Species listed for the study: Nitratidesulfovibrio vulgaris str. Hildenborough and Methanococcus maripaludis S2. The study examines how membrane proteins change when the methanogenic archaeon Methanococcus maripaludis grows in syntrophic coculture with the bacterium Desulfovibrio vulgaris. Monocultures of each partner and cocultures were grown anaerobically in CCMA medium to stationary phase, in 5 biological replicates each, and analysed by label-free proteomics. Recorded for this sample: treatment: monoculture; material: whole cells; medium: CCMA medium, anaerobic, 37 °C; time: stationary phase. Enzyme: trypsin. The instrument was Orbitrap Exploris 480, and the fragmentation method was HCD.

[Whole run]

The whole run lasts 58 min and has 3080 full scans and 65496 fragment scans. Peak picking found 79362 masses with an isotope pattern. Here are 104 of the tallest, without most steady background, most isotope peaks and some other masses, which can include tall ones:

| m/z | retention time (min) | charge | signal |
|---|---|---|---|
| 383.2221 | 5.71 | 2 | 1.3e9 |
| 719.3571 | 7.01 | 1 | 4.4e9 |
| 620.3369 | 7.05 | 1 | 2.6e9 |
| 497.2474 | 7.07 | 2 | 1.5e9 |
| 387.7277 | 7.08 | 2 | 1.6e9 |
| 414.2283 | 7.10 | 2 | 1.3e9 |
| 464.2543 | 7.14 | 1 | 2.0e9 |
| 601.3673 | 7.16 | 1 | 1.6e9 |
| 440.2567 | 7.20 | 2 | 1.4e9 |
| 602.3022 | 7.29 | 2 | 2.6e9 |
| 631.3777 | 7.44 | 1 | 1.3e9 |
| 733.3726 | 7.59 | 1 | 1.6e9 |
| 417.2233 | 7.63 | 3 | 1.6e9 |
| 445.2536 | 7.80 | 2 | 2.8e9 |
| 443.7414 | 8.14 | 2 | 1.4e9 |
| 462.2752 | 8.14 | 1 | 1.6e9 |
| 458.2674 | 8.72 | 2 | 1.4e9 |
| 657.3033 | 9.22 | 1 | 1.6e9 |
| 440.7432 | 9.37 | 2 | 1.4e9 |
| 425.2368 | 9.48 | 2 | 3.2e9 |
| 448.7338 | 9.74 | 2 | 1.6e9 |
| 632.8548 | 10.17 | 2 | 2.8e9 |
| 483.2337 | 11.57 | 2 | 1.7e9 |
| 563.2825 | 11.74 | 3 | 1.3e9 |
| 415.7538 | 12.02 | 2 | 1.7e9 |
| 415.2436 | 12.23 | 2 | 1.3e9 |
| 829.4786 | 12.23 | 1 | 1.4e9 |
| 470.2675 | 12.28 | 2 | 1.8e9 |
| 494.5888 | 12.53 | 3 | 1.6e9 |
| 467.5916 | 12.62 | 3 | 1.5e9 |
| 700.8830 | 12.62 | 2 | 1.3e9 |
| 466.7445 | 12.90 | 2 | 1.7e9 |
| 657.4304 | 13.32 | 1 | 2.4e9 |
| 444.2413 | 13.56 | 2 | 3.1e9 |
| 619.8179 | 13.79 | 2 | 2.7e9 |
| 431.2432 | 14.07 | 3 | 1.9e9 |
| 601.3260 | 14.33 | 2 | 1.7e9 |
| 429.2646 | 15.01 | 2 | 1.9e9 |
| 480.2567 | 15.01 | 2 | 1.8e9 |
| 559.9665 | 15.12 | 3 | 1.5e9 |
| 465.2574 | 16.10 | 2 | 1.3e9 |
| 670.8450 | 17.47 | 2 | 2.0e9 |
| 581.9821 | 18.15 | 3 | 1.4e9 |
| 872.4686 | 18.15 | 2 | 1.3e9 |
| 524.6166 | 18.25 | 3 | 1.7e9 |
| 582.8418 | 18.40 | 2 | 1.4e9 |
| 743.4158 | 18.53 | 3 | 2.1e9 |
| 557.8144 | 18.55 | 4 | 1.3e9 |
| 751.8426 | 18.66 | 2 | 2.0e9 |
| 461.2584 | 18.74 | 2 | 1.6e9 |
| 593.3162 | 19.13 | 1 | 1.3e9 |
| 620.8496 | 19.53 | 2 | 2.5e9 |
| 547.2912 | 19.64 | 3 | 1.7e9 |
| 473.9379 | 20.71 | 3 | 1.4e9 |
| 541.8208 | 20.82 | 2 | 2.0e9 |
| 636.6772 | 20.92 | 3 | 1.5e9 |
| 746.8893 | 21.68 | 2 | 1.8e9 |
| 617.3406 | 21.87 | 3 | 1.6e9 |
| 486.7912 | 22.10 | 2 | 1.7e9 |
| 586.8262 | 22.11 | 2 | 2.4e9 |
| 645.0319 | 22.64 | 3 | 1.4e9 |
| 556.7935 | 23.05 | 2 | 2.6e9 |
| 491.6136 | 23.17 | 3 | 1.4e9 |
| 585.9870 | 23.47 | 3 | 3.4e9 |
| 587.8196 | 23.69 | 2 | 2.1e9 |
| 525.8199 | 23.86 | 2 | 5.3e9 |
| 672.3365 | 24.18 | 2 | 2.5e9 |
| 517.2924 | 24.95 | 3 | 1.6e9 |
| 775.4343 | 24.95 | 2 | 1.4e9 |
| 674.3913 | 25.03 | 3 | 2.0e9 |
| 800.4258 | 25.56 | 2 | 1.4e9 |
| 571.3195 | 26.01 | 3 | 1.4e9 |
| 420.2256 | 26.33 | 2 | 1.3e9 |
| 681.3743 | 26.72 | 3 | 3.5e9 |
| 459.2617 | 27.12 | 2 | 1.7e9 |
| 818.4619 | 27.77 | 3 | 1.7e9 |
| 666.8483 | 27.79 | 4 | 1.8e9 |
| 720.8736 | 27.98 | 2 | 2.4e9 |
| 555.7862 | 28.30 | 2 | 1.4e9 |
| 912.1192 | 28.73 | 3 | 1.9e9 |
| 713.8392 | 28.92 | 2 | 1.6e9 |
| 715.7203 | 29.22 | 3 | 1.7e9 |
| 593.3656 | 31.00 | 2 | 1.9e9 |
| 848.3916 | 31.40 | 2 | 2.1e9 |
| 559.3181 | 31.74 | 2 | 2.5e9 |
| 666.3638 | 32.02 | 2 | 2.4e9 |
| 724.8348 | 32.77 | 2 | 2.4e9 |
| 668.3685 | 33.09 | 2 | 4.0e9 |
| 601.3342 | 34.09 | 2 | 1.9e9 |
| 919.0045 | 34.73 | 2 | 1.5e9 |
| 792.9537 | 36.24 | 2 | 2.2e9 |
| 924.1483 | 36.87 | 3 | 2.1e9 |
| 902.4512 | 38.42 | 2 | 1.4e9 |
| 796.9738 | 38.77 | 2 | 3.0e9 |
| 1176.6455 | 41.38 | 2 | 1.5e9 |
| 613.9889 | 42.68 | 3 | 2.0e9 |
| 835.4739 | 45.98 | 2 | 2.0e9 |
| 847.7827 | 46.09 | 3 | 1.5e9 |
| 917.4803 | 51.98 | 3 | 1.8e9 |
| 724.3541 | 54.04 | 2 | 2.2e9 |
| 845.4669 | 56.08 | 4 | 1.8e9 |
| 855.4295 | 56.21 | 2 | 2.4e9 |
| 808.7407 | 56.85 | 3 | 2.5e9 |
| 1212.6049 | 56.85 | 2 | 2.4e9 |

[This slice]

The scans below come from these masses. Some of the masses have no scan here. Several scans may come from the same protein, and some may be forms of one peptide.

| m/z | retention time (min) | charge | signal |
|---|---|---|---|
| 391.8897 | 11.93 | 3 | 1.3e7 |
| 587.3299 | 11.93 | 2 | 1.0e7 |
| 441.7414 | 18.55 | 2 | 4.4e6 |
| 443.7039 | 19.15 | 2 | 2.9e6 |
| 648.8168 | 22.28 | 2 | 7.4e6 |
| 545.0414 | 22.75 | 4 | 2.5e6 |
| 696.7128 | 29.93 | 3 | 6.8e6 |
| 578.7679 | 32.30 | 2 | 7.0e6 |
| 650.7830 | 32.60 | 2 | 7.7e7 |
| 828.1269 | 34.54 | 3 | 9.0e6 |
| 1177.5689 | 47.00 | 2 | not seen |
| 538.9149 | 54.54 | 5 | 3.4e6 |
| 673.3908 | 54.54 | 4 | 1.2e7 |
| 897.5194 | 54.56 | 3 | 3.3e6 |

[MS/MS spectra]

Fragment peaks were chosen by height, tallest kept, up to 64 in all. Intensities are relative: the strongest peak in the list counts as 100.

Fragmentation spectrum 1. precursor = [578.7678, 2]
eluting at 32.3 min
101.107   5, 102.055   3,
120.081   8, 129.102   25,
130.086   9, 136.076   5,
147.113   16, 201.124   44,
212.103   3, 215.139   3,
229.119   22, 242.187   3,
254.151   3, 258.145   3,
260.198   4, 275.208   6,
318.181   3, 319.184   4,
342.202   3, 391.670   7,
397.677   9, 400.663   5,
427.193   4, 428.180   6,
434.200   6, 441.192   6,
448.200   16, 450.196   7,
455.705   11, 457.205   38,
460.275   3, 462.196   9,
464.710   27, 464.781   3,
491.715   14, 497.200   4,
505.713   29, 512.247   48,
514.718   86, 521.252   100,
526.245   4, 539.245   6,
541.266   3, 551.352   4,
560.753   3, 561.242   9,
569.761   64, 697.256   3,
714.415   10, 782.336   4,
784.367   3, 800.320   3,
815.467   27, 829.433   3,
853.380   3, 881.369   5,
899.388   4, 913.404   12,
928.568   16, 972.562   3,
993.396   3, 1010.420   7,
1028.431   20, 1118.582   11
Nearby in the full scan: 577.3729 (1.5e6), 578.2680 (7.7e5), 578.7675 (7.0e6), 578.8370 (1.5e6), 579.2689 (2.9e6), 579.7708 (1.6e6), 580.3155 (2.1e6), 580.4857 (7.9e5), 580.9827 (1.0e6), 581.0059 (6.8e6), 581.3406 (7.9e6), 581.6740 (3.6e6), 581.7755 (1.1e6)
Peak annotations: none
Best match: no confident match

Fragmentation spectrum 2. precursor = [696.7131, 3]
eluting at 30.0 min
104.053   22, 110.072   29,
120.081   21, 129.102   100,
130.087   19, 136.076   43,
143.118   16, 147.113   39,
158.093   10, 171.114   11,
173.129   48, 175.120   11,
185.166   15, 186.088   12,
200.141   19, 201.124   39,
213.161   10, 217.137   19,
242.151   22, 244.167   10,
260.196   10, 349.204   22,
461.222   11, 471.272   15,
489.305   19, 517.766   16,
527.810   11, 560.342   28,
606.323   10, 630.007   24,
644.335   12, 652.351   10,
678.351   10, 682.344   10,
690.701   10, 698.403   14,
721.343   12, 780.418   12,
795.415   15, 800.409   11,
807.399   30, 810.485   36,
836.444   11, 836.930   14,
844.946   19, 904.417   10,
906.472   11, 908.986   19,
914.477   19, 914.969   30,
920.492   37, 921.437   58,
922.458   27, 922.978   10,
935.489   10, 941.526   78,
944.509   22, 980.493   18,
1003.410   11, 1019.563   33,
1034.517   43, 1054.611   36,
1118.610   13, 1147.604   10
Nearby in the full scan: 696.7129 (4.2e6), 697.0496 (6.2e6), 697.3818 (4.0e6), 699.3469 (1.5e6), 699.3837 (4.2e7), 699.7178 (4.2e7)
Peak annotations:
* 147.11 = y1 +K
* 260.20 = y2 +I
* 489.31 = y4 +TQ
* 560.34 = y5 +A
* 349.20 = y6²⁺ +H
* 810.49 = y7 +L
* 941.53 = y8 +M
* 471.27 = y8²⁺
* 1054.61 = y9 +I
* 527.81 = y9²⁺
* 780.42 = y13²⁺
* 844.95 = y14²⁺ +E
* 908.99 = y15²⁺ +K
* 944.51 = y16²⁺ +A
* 630.01 = y16³⁺
* 201.12 = b2 +SL
* 807.40 = b7
* 921.44 = b8 +N
* 461.22 = b8²⁺
* 1034.52 = b9 +L
* 517.77 = b9²⁺
* 1147.60 = b10 +I
* 800.41 = b14²⁺
* 914.97 = b16²⁺ +TQ
* 129.10 = y1-H2O
* 130.09 = y1-NH3
* 904.42 = b8-NH3
* 173.13 = a2
* 244.17 = a3
* 690.70 = precursor-H2O³⁺
* 200.14 = int AK
* 242.15 = int QI
* 104.05 = immonium M
* 110.07 = immonium H
* 136.08 = immonium Y
Best match: SLAKEDYNLIMLHATQIK
Match confidence: 99%

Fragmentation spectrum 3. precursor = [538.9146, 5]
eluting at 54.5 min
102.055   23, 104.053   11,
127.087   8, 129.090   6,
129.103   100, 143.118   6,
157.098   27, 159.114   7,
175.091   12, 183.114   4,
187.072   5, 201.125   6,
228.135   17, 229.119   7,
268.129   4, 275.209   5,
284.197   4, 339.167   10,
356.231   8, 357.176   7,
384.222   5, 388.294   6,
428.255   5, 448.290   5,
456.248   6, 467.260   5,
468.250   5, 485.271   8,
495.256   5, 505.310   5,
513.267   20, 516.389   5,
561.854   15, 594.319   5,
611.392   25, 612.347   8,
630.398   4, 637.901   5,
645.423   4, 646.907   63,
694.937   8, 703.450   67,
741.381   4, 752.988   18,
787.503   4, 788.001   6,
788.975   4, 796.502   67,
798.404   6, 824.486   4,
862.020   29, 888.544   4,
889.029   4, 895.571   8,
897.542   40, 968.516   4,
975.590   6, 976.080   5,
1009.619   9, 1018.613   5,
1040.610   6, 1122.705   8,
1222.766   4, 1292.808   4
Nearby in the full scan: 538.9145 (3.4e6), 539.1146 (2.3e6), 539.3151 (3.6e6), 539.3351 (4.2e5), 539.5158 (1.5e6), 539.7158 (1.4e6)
Peak annotations:
* 275.21 = y2 +KK
* 388.29 = y3 +L
* 516.39 = y4 +K
* 645.42 = y5 +E
* 895.57 = y7 +HI
* 448.29 = y7²⁺
* 1009.62 = y8 +N
* 505.31 = y8²⁺
* 1122.71 = y9 +L
* 561.85 = y9²⁺
* 611.39 = y10²⁺ +V
* 1292.81 = y11 +A
* 646.91 = y11²⁺
* 703.45 = y12²⁺ +I
* 752.99 = y13²⁺ +V
* 796.50 = y14²⁺ +S
* 862.02 = y15²⁺ +M
* 897.54 = y16²⁺ +A
* 975.59 = y18²⁺ +GV
* 157.10 = b2 +GV
* 384.22 = b5 +GGI
* 513.27 = b6 +E
* 612.35 = b7 +V
* 741.38 = b8 +E
* 798.40 = b9 +G
* 968.52 = b11 +VA
* 637.90 = y11-H2O²⁺
* 694.94 = y12-NH3²⁺
* 787.50 = y14-H2O²⁺
* 888.54 = y16-H2O²⁺
* 889.03 = y16-NH3²⁺
* 495.26 = b6-H2O
* 594.32 = b7-H2O
* 129.10 = a2
* 356.23 = a5
* 485.27 = a6
* 187.07 = int EG
* 201.13 = int EV-CO
* 228.14 = int LN
* 229.12 = int EV
* 284.20 = int VIA
* 357.18 = int GGIE
* 102.06 = immonium E
* 104.05 = immonium M
* 788.00 = y14-H2O²⁺ M+1
Best match: GVGGIEVEGVAMSVIAVLNHIEKLKK
Match confidence: 99%

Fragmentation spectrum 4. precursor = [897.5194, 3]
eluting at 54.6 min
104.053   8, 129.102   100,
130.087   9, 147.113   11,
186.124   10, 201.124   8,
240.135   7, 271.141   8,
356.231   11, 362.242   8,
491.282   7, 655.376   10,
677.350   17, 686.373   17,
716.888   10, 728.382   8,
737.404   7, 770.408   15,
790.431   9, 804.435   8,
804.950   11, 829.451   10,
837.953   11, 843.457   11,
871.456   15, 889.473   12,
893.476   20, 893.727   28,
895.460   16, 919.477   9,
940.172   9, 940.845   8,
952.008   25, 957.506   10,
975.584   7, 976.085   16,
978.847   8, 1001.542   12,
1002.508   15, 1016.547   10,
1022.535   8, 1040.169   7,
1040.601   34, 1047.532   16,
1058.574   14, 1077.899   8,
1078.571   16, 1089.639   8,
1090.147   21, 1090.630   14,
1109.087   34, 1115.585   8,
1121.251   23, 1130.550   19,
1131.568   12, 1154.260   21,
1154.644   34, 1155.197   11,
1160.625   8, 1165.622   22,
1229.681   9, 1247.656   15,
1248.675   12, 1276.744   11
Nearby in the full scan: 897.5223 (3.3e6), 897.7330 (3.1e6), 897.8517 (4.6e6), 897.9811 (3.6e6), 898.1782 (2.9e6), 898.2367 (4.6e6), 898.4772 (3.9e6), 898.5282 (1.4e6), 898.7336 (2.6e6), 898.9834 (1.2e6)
Peak annotations:
* 147.11 = y1 +K
* 975.58 = y18²⁺
* 1089.64 = y20²⁺ +VE
* 271.14 = b4
* 130.09 = y1-NH3
* 129.10 = a2
* 186.12 = a3
* 104.05 = immonium M
* 976.09 = y18²⁺ M+1
Best match: GVGGIEVEGVAMSVIAVLNHIEKLKK
Match confidence: 60%
Runners-up: something else (confidence 40%)

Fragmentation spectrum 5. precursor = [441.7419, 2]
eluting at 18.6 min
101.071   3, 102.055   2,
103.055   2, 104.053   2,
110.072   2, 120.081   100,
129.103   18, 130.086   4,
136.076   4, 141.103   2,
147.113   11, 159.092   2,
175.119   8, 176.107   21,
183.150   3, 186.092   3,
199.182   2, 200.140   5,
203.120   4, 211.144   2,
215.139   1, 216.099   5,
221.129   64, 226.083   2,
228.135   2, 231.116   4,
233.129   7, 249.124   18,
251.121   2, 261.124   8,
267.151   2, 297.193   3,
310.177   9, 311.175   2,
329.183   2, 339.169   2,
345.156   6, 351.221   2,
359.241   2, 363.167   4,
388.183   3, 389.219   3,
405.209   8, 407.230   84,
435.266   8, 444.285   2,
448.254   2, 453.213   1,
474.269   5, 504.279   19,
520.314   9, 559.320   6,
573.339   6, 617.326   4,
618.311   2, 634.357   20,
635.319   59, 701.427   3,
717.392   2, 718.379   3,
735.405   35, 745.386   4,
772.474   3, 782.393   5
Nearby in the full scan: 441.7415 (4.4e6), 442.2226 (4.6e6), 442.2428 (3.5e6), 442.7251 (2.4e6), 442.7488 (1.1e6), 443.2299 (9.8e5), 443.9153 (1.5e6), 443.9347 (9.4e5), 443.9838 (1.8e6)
Peak annotations:
* 147.11 = y1 +K
* 310.18 = y2 +Y
* 407.23 = y3 +P
* 520.31 = y4 +I
* 634.36 = y5 +N
* 735.41 = y6 +T
* 249.12 = b2 +FT
* 363.17 = b3 +N
* 129.10 = y1-H2O
* 130.09 = y1-NH3
* 389.22 = y3-H2O
* 617.33 = y5-NH3
* 717.39 = y6-H2O
* 718.38 = y6-NH3
* 231.12 = b2-H2O
* 345.16 = b3-H2O
* 221.13 = a2
* 183.15 = int IP-CO
* 200.14 = int NI-CO
* 211.14 = int IP
* 216.10 = int TN
* 228.14 = int NI
* 233.13 = int PY-CO
* 261.12 = int PY
* 329.18 = int TNI
* 120.08 = immonium F
* 136.08 = immonium Y
Best match: FTNIPYK
Match confidence: 99%
Probable co-eluting peptide: TFMVTER, 2+, precursor 442.22. Ions: y1 175.12, y3 405.21, y4 504.28, y5 635.32, y6 782.39

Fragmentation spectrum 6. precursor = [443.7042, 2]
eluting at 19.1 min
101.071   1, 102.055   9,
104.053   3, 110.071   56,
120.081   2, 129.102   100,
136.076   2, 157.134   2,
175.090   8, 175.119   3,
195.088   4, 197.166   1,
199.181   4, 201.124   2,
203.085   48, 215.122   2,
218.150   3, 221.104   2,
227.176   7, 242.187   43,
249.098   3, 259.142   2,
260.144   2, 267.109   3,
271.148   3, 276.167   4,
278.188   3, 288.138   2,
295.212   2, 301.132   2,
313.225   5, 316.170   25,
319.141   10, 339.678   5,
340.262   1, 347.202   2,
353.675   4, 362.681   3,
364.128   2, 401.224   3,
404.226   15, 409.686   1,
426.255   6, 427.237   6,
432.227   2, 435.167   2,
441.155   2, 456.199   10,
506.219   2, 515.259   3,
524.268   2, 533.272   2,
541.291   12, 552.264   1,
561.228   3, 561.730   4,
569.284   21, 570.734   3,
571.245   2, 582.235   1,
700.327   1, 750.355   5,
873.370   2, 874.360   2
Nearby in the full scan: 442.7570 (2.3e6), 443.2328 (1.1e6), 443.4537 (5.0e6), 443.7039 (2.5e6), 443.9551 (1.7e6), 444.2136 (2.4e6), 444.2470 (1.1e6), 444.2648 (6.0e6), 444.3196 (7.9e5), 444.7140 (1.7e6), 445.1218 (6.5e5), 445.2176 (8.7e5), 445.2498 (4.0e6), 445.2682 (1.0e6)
Peak annotations: none
Best match: not identified

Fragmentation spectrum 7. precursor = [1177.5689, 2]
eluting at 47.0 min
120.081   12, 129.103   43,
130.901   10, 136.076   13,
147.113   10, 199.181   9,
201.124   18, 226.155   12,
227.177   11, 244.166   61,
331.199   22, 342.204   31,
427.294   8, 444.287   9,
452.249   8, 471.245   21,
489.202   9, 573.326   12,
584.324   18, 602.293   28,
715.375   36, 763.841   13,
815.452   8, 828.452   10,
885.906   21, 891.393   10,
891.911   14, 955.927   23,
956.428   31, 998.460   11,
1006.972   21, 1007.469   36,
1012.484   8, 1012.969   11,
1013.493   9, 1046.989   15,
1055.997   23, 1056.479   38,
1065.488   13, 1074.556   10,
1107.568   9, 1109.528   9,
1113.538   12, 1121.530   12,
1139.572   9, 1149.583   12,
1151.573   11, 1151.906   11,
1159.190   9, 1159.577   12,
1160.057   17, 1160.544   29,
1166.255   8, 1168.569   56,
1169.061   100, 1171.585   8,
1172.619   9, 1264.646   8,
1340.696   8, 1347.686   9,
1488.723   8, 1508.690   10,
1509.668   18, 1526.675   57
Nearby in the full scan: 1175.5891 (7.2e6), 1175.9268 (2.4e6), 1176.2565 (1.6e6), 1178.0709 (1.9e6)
Peak annotations: none
Best match: unknown

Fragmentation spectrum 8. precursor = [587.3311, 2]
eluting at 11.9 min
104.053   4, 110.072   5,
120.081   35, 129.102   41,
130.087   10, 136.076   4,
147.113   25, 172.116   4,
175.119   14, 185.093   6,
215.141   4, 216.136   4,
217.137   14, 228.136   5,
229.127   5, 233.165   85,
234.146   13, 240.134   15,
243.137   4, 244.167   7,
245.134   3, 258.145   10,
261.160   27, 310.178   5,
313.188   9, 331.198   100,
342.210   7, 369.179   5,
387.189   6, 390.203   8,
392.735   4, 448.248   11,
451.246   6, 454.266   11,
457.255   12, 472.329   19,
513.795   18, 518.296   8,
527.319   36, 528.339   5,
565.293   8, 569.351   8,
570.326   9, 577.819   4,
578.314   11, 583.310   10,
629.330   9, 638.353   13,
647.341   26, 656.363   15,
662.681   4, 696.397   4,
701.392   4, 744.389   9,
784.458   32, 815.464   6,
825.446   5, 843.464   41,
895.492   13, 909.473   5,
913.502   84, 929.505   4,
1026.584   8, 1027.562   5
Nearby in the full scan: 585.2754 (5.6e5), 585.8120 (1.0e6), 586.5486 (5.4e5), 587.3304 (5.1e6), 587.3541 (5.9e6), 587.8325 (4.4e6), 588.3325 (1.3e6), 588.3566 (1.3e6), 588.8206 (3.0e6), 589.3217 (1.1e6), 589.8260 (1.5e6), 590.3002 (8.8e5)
Peak annotations:
* 147.11 = y1 +K
* 234.15 = y2 +S
* 331.20 = y3 +P
* 527.32 = y5 +PV
* 656.36 = y6 +E
* 784.46 = y7 +K
* 392.74 = y7²⁺
* 913.50 = y8 +E
* 457.26 = y8²⁺
* 1026.58 = y9 +I
* 513.80 = y9²⁺
* 261.16 = b2 +FI
* 390.20 = b3 +E
* 518.30 = b4 +K
* 647.34 = b5 +E
* 744.39 = b6 +P
* 843.46 = b7 +V
* 129.10 = y1-H2O
* 130.09 = y1-NH3
* 216.14 = y2-H2O
* 313.19 = y3-H2O
* 638.35 = y6-H2O
* 895.49 = y8-H2O
* 448.25 = y8-H2O²⁺
* 629.33 = b5-H2O
* 825.45 = b7-H2O
* 233.17 = a2
* 815.46 = a7
* 185.09 = int PS
* 215.14 = int IE-CO
* 240.13 = int EK-H2O
* 243.14 = int IE
* 258.15 = int EK
* 369.18 = int EKE-H2O
* 387.19 = int EKE
* 454.27 = int KEPV
* 120.08 = immonium F
Best match: FIEKEPVPSK
Match confidence: 99%

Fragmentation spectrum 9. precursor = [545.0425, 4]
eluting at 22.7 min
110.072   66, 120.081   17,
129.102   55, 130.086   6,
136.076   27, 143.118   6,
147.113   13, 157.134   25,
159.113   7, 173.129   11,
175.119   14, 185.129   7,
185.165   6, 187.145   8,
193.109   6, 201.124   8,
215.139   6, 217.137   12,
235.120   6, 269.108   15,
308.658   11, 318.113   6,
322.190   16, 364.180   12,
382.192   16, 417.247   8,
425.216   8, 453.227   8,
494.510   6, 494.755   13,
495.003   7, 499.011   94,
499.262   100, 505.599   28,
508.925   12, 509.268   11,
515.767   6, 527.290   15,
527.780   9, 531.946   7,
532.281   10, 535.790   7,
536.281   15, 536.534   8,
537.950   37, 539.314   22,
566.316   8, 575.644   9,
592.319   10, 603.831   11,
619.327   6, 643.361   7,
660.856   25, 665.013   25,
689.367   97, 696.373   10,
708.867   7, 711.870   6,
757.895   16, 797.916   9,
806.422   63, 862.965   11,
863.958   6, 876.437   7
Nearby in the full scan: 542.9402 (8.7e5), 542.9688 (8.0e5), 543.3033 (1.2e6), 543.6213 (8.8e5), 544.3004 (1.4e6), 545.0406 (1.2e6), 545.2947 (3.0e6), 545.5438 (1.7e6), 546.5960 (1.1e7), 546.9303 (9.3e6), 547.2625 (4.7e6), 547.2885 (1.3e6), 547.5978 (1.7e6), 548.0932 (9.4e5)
Peak annotations:
* 175.12 = y1 +R
* 539.31 = y9²⁺
* 603.83 = y10²⁺ +E
* 660.86 = y11²⁺ +N
* 689.37 = y12²⁺ +G
* 757.90 = y13²⁺ +H
* 505.60 = y13³⁺
* 806.42 = y14²⁺ +P
* 537.95 = y14³⁺
* 862.97 = y15²⁺ +I
* 575.64 = y15³⁺
* 619.33 = y16³⁺ +M
* 665.01 = y17³⁺ +H
* 499.01 = y17⁴⁺
* 185.13 = b2 +AL
* 322.19 = b3 +H
* 453.23 = b4 +M
* 566.32 = b5 +I
* 797.92 = y14-NH3²⁺
* 157.13 = a2
* 187.15 = int TL-CO
* 215.14 = int TL
* 235.12 = int PH
* 269.11 = int HM
* 382.19 = int LHM
* 110.07 = immonium H
* 136.08 = immonium Y
* 499.26 = y17⁴⁺ M+1
Best match: ALHMIPHGNEGYLAQTLRR
Match confidence: 99%

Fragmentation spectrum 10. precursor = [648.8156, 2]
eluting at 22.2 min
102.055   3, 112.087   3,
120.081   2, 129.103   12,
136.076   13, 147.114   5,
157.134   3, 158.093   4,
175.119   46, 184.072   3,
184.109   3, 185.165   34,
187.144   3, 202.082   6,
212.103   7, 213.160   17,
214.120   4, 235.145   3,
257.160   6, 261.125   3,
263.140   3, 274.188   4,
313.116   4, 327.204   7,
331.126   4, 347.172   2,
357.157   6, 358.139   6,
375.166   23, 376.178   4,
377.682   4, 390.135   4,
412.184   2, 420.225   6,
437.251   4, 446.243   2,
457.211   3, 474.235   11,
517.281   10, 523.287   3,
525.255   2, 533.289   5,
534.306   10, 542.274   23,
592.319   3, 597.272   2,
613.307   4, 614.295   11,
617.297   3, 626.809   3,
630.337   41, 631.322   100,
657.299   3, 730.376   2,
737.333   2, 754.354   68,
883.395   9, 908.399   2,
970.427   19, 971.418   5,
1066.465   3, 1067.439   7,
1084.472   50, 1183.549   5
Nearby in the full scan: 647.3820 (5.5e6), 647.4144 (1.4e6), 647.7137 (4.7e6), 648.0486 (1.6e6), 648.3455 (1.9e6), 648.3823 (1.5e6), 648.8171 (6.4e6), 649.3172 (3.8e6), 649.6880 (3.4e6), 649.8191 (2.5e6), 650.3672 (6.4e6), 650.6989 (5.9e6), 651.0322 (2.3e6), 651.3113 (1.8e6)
Peak annotations:
* 175.12 = y1 +R
* 542.27 = y4 +GYF
* 657.30 = y5 +D
* 754.35 = y6 +P
* 377.68 = y6²⁺
* 883.40 = y7 +E
* 970.43 = y8 +S
* 1084.47 = y9 +N
* 1183.55 = y10 +V
* 213.16 = b2 +IV
* 327.20 = b3 +N
* 158.09 = y1-NH3
* 1066.47 = y9-H2O
* 1067.44 = y9-NH3
* 185.17 = a2
* 184.07 = int NS-H2O
* 202.08 = int NS
* 214.12 = int VN
* 313.12 = int NSE-H2O
* 331.13 = int NSE
* 102.06 = immonium E
* 112.09 = immonium R-NH3
* 120.08 = immonium F
* 136.08 = immonium Y
Best match: IVNSEPDGYFR
Match confidence: 99%

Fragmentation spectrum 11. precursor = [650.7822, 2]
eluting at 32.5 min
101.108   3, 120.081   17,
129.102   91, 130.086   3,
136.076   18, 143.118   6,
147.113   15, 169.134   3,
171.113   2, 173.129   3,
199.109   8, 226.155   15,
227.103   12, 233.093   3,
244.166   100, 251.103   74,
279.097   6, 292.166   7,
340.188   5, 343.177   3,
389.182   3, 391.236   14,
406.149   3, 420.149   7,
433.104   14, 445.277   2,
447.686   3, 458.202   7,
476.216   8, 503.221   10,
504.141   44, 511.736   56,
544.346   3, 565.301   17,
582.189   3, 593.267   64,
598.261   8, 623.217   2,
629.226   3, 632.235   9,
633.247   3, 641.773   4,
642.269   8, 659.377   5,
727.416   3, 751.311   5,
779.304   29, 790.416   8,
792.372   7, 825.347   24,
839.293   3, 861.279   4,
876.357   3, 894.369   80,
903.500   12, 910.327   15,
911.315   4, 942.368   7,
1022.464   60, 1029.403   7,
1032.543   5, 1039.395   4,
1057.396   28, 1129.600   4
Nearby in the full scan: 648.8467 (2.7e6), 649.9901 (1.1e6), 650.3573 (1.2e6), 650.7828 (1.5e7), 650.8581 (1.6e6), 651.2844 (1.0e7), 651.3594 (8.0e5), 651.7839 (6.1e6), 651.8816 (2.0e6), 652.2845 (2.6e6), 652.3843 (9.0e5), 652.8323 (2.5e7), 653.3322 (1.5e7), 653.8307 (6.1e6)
Peak annotations: none
Best match: no peptide assigned
Part of the spectrum fits: AVPELMDVANIK, 2+, precursor 650.36. Ions: y1 147.11, b2 171.11, y4 445.28, y5 544.35, y7 790.42, y8 903.50, y9 1032.54

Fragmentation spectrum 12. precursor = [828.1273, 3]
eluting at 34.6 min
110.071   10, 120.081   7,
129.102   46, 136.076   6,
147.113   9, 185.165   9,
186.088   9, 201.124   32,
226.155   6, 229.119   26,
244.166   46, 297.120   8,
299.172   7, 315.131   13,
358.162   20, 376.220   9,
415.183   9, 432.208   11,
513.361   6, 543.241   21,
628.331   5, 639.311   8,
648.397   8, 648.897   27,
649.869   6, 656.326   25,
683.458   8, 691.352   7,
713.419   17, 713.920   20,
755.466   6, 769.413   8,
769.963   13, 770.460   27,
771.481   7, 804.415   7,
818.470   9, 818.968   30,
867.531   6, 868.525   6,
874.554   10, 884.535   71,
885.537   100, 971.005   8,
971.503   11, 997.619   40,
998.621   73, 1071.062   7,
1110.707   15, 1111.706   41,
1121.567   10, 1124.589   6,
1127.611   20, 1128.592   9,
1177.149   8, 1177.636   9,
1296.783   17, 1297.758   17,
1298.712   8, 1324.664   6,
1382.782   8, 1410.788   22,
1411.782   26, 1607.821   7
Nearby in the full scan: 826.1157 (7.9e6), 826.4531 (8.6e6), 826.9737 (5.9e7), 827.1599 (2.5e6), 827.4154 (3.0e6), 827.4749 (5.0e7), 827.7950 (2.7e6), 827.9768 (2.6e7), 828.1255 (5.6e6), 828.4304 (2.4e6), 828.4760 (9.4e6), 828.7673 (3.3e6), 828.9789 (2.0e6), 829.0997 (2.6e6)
Peak annotations: none
Best match: none found
Part of the spectrum fits: DLEGQLLGGSGLRIPK, 2+, precursor 826.97. Ions: y1 147.11, b2 229.12, y2 244.17, b3 358.16, b4 415.18, b5 543.24, b6 656.33, y6 683.46, b7 769.41, y9 884.54, y10 997.62, y11 1110.71

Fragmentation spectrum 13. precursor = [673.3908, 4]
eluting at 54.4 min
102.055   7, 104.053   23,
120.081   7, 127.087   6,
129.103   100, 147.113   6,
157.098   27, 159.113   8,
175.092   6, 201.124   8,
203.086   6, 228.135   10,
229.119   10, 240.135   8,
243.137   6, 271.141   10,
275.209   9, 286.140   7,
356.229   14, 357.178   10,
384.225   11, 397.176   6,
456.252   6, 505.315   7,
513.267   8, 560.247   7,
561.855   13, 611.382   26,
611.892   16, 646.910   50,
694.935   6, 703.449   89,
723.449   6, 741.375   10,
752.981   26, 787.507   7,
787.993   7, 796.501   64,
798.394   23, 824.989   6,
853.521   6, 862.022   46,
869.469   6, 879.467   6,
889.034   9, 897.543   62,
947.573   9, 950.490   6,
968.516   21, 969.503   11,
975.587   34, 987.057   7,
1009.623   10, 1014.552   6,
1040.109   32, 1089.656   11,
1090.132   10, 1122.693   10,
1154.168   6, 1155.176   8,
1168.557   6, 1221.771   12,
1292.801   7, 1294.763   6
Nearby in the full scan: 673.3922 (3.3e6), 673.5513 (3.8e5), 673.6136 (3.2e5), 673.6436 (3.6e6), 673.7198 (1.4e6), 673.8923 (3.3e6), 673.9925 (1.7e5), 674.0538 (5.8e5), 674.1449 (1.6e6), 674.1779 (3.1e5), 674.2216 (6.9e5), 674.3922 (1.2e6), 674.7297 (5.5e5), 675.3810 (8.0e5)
Same neutral mass as scan 3, in a different charge state and at about the same time. Shared peaks include scan 3's y11, y11²⁺, y12²⁺, y13²⁺, y14²⁺, y15²⁺, y16²⁺ and y18²⁺.
Peak annotations:
* 147.11 = y1 +K
* 275.21 = y2 +K
* 1009.62 = y8
* 505.32 = y8²⁺
* 1122.69 = y9 +L
* 561.86 = y9²⁺
* 1221.77 = y10 +V
* 611.38 = y10²⁺
* 1292.80 = y11 +A
* 646.91 = y11²⁺
* 703.45 = y12²⁺ +I
* 752.98 = y13²⁺ +V
* 796.50 = y14²⁺ +S
* 862.02 = y15²⁺ +M
* 897.54 = y16²⁺ +A
* 975.59 = y18²⁺ +GV
* 1040.11 = y19²⁺ +E
* 1089.66 = y20²⁺ +V
* 1154.17 = y21²⁺ +E
* 157.10 = b2 +GV
* 271.14 = b4 +GG
* 384.23 = b5 +I
* 513.27 = b6 +E
* 741.38 = b8 +VE
* 798.39 = b9 +G
* 968.52 = b11 +VA
* 694.94 = y12-NH3²⁺
* 787.51 = y14-H2O²⁺
* 787.99 = y14-NH3²⁺
* 853.52 = y15-NH3²⁺
* 889.03 = y16-NH3²⁺
* 879.47 = b10-H2O
* 950.49 = b11-H2O
* 1168.56 = b13-H2O
* 1014.55 = b21-H2O²⁺
* 129.10 = a2
* 356.23 = a5
* 175.09 = int AM-CO
* 201.12 = int EV-CO
* 203.09 = int AM
* 228.14 = int LN
* 229.12 = int EV
* 286.14 = int VEG
* 357.18 = int GGIE
* 102.06 = immonium E
* 104.05 = immonium M
Best match: GVGGIEVEGVAMSVIAVLNHIEKLKK
Match confidence: 99%

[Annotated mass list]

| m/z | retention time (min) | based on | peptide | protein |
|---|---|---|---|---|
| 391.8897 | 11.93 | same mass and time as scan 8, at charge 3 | FIEKEPVPSK | Phytoene dehydrogenase-like protein (Q6LWQ9) |
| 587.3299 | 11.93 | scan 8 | FIEKEPVPSK | Phytoene dehydrogenase-like protein (Q6LWQ9) |
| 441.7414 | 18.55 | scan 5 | FTNIPYK | Phytoene dehydrogenase-like protein (Q6LWQ9) |
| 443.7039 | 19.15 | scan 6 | unlabelled | - |
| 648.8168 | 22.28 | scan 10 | IVNSEPDGYFR | Phytoene dehydrogenase-like protein (Q6LWQ9) |
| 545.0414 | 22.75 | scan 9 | ALHMIPHGNEGYLAQTLRR | Phytoene dehydrogenase-like protein (Q6LWQ9) |
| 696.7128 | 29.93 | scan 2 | SLAKEDYNLIMLHATQIK | Phytoene dehydrogenase-like protein (Q6LWQ9) |
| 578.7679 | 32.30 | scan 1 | unlabelled | - |
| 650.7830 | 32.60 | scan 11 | unlabelled | - |
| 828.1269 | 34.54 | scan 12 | unlabelled | - |
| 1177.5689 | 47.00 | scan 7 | unlabelled | - |
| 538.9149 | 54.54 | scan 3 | GVGGIEVEGVAMSVIAVLNHIEKLKK | Phytoene dehydrogenase-like protein (Q6LWQ9) |
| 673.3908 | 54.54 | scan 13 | GVGGIEVEGVAMSVIAVLNHIEKLKK | Phytoene dehydrogenase-like protein (Q6LWQ9) |
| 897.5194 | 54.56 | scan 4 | GVGGIEVEGVAMSVIAVLNHIEKLKK (uncertain) | Phytoene dehydrogenase-like protein (Q6LWQ9), if the peptide is right |

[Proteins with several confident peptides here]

- Scans 2, 3, 5, 8, 9, 10 and 13: 6 peptides of Phytoene dehydrogenase-like protein (MMP1648, Q6LWQ9). These scans cover residues 38-44, 52-70, 77-87, 243-252, 291-308 and 371-396 of its 396 residues. Scan 4 may belong here too.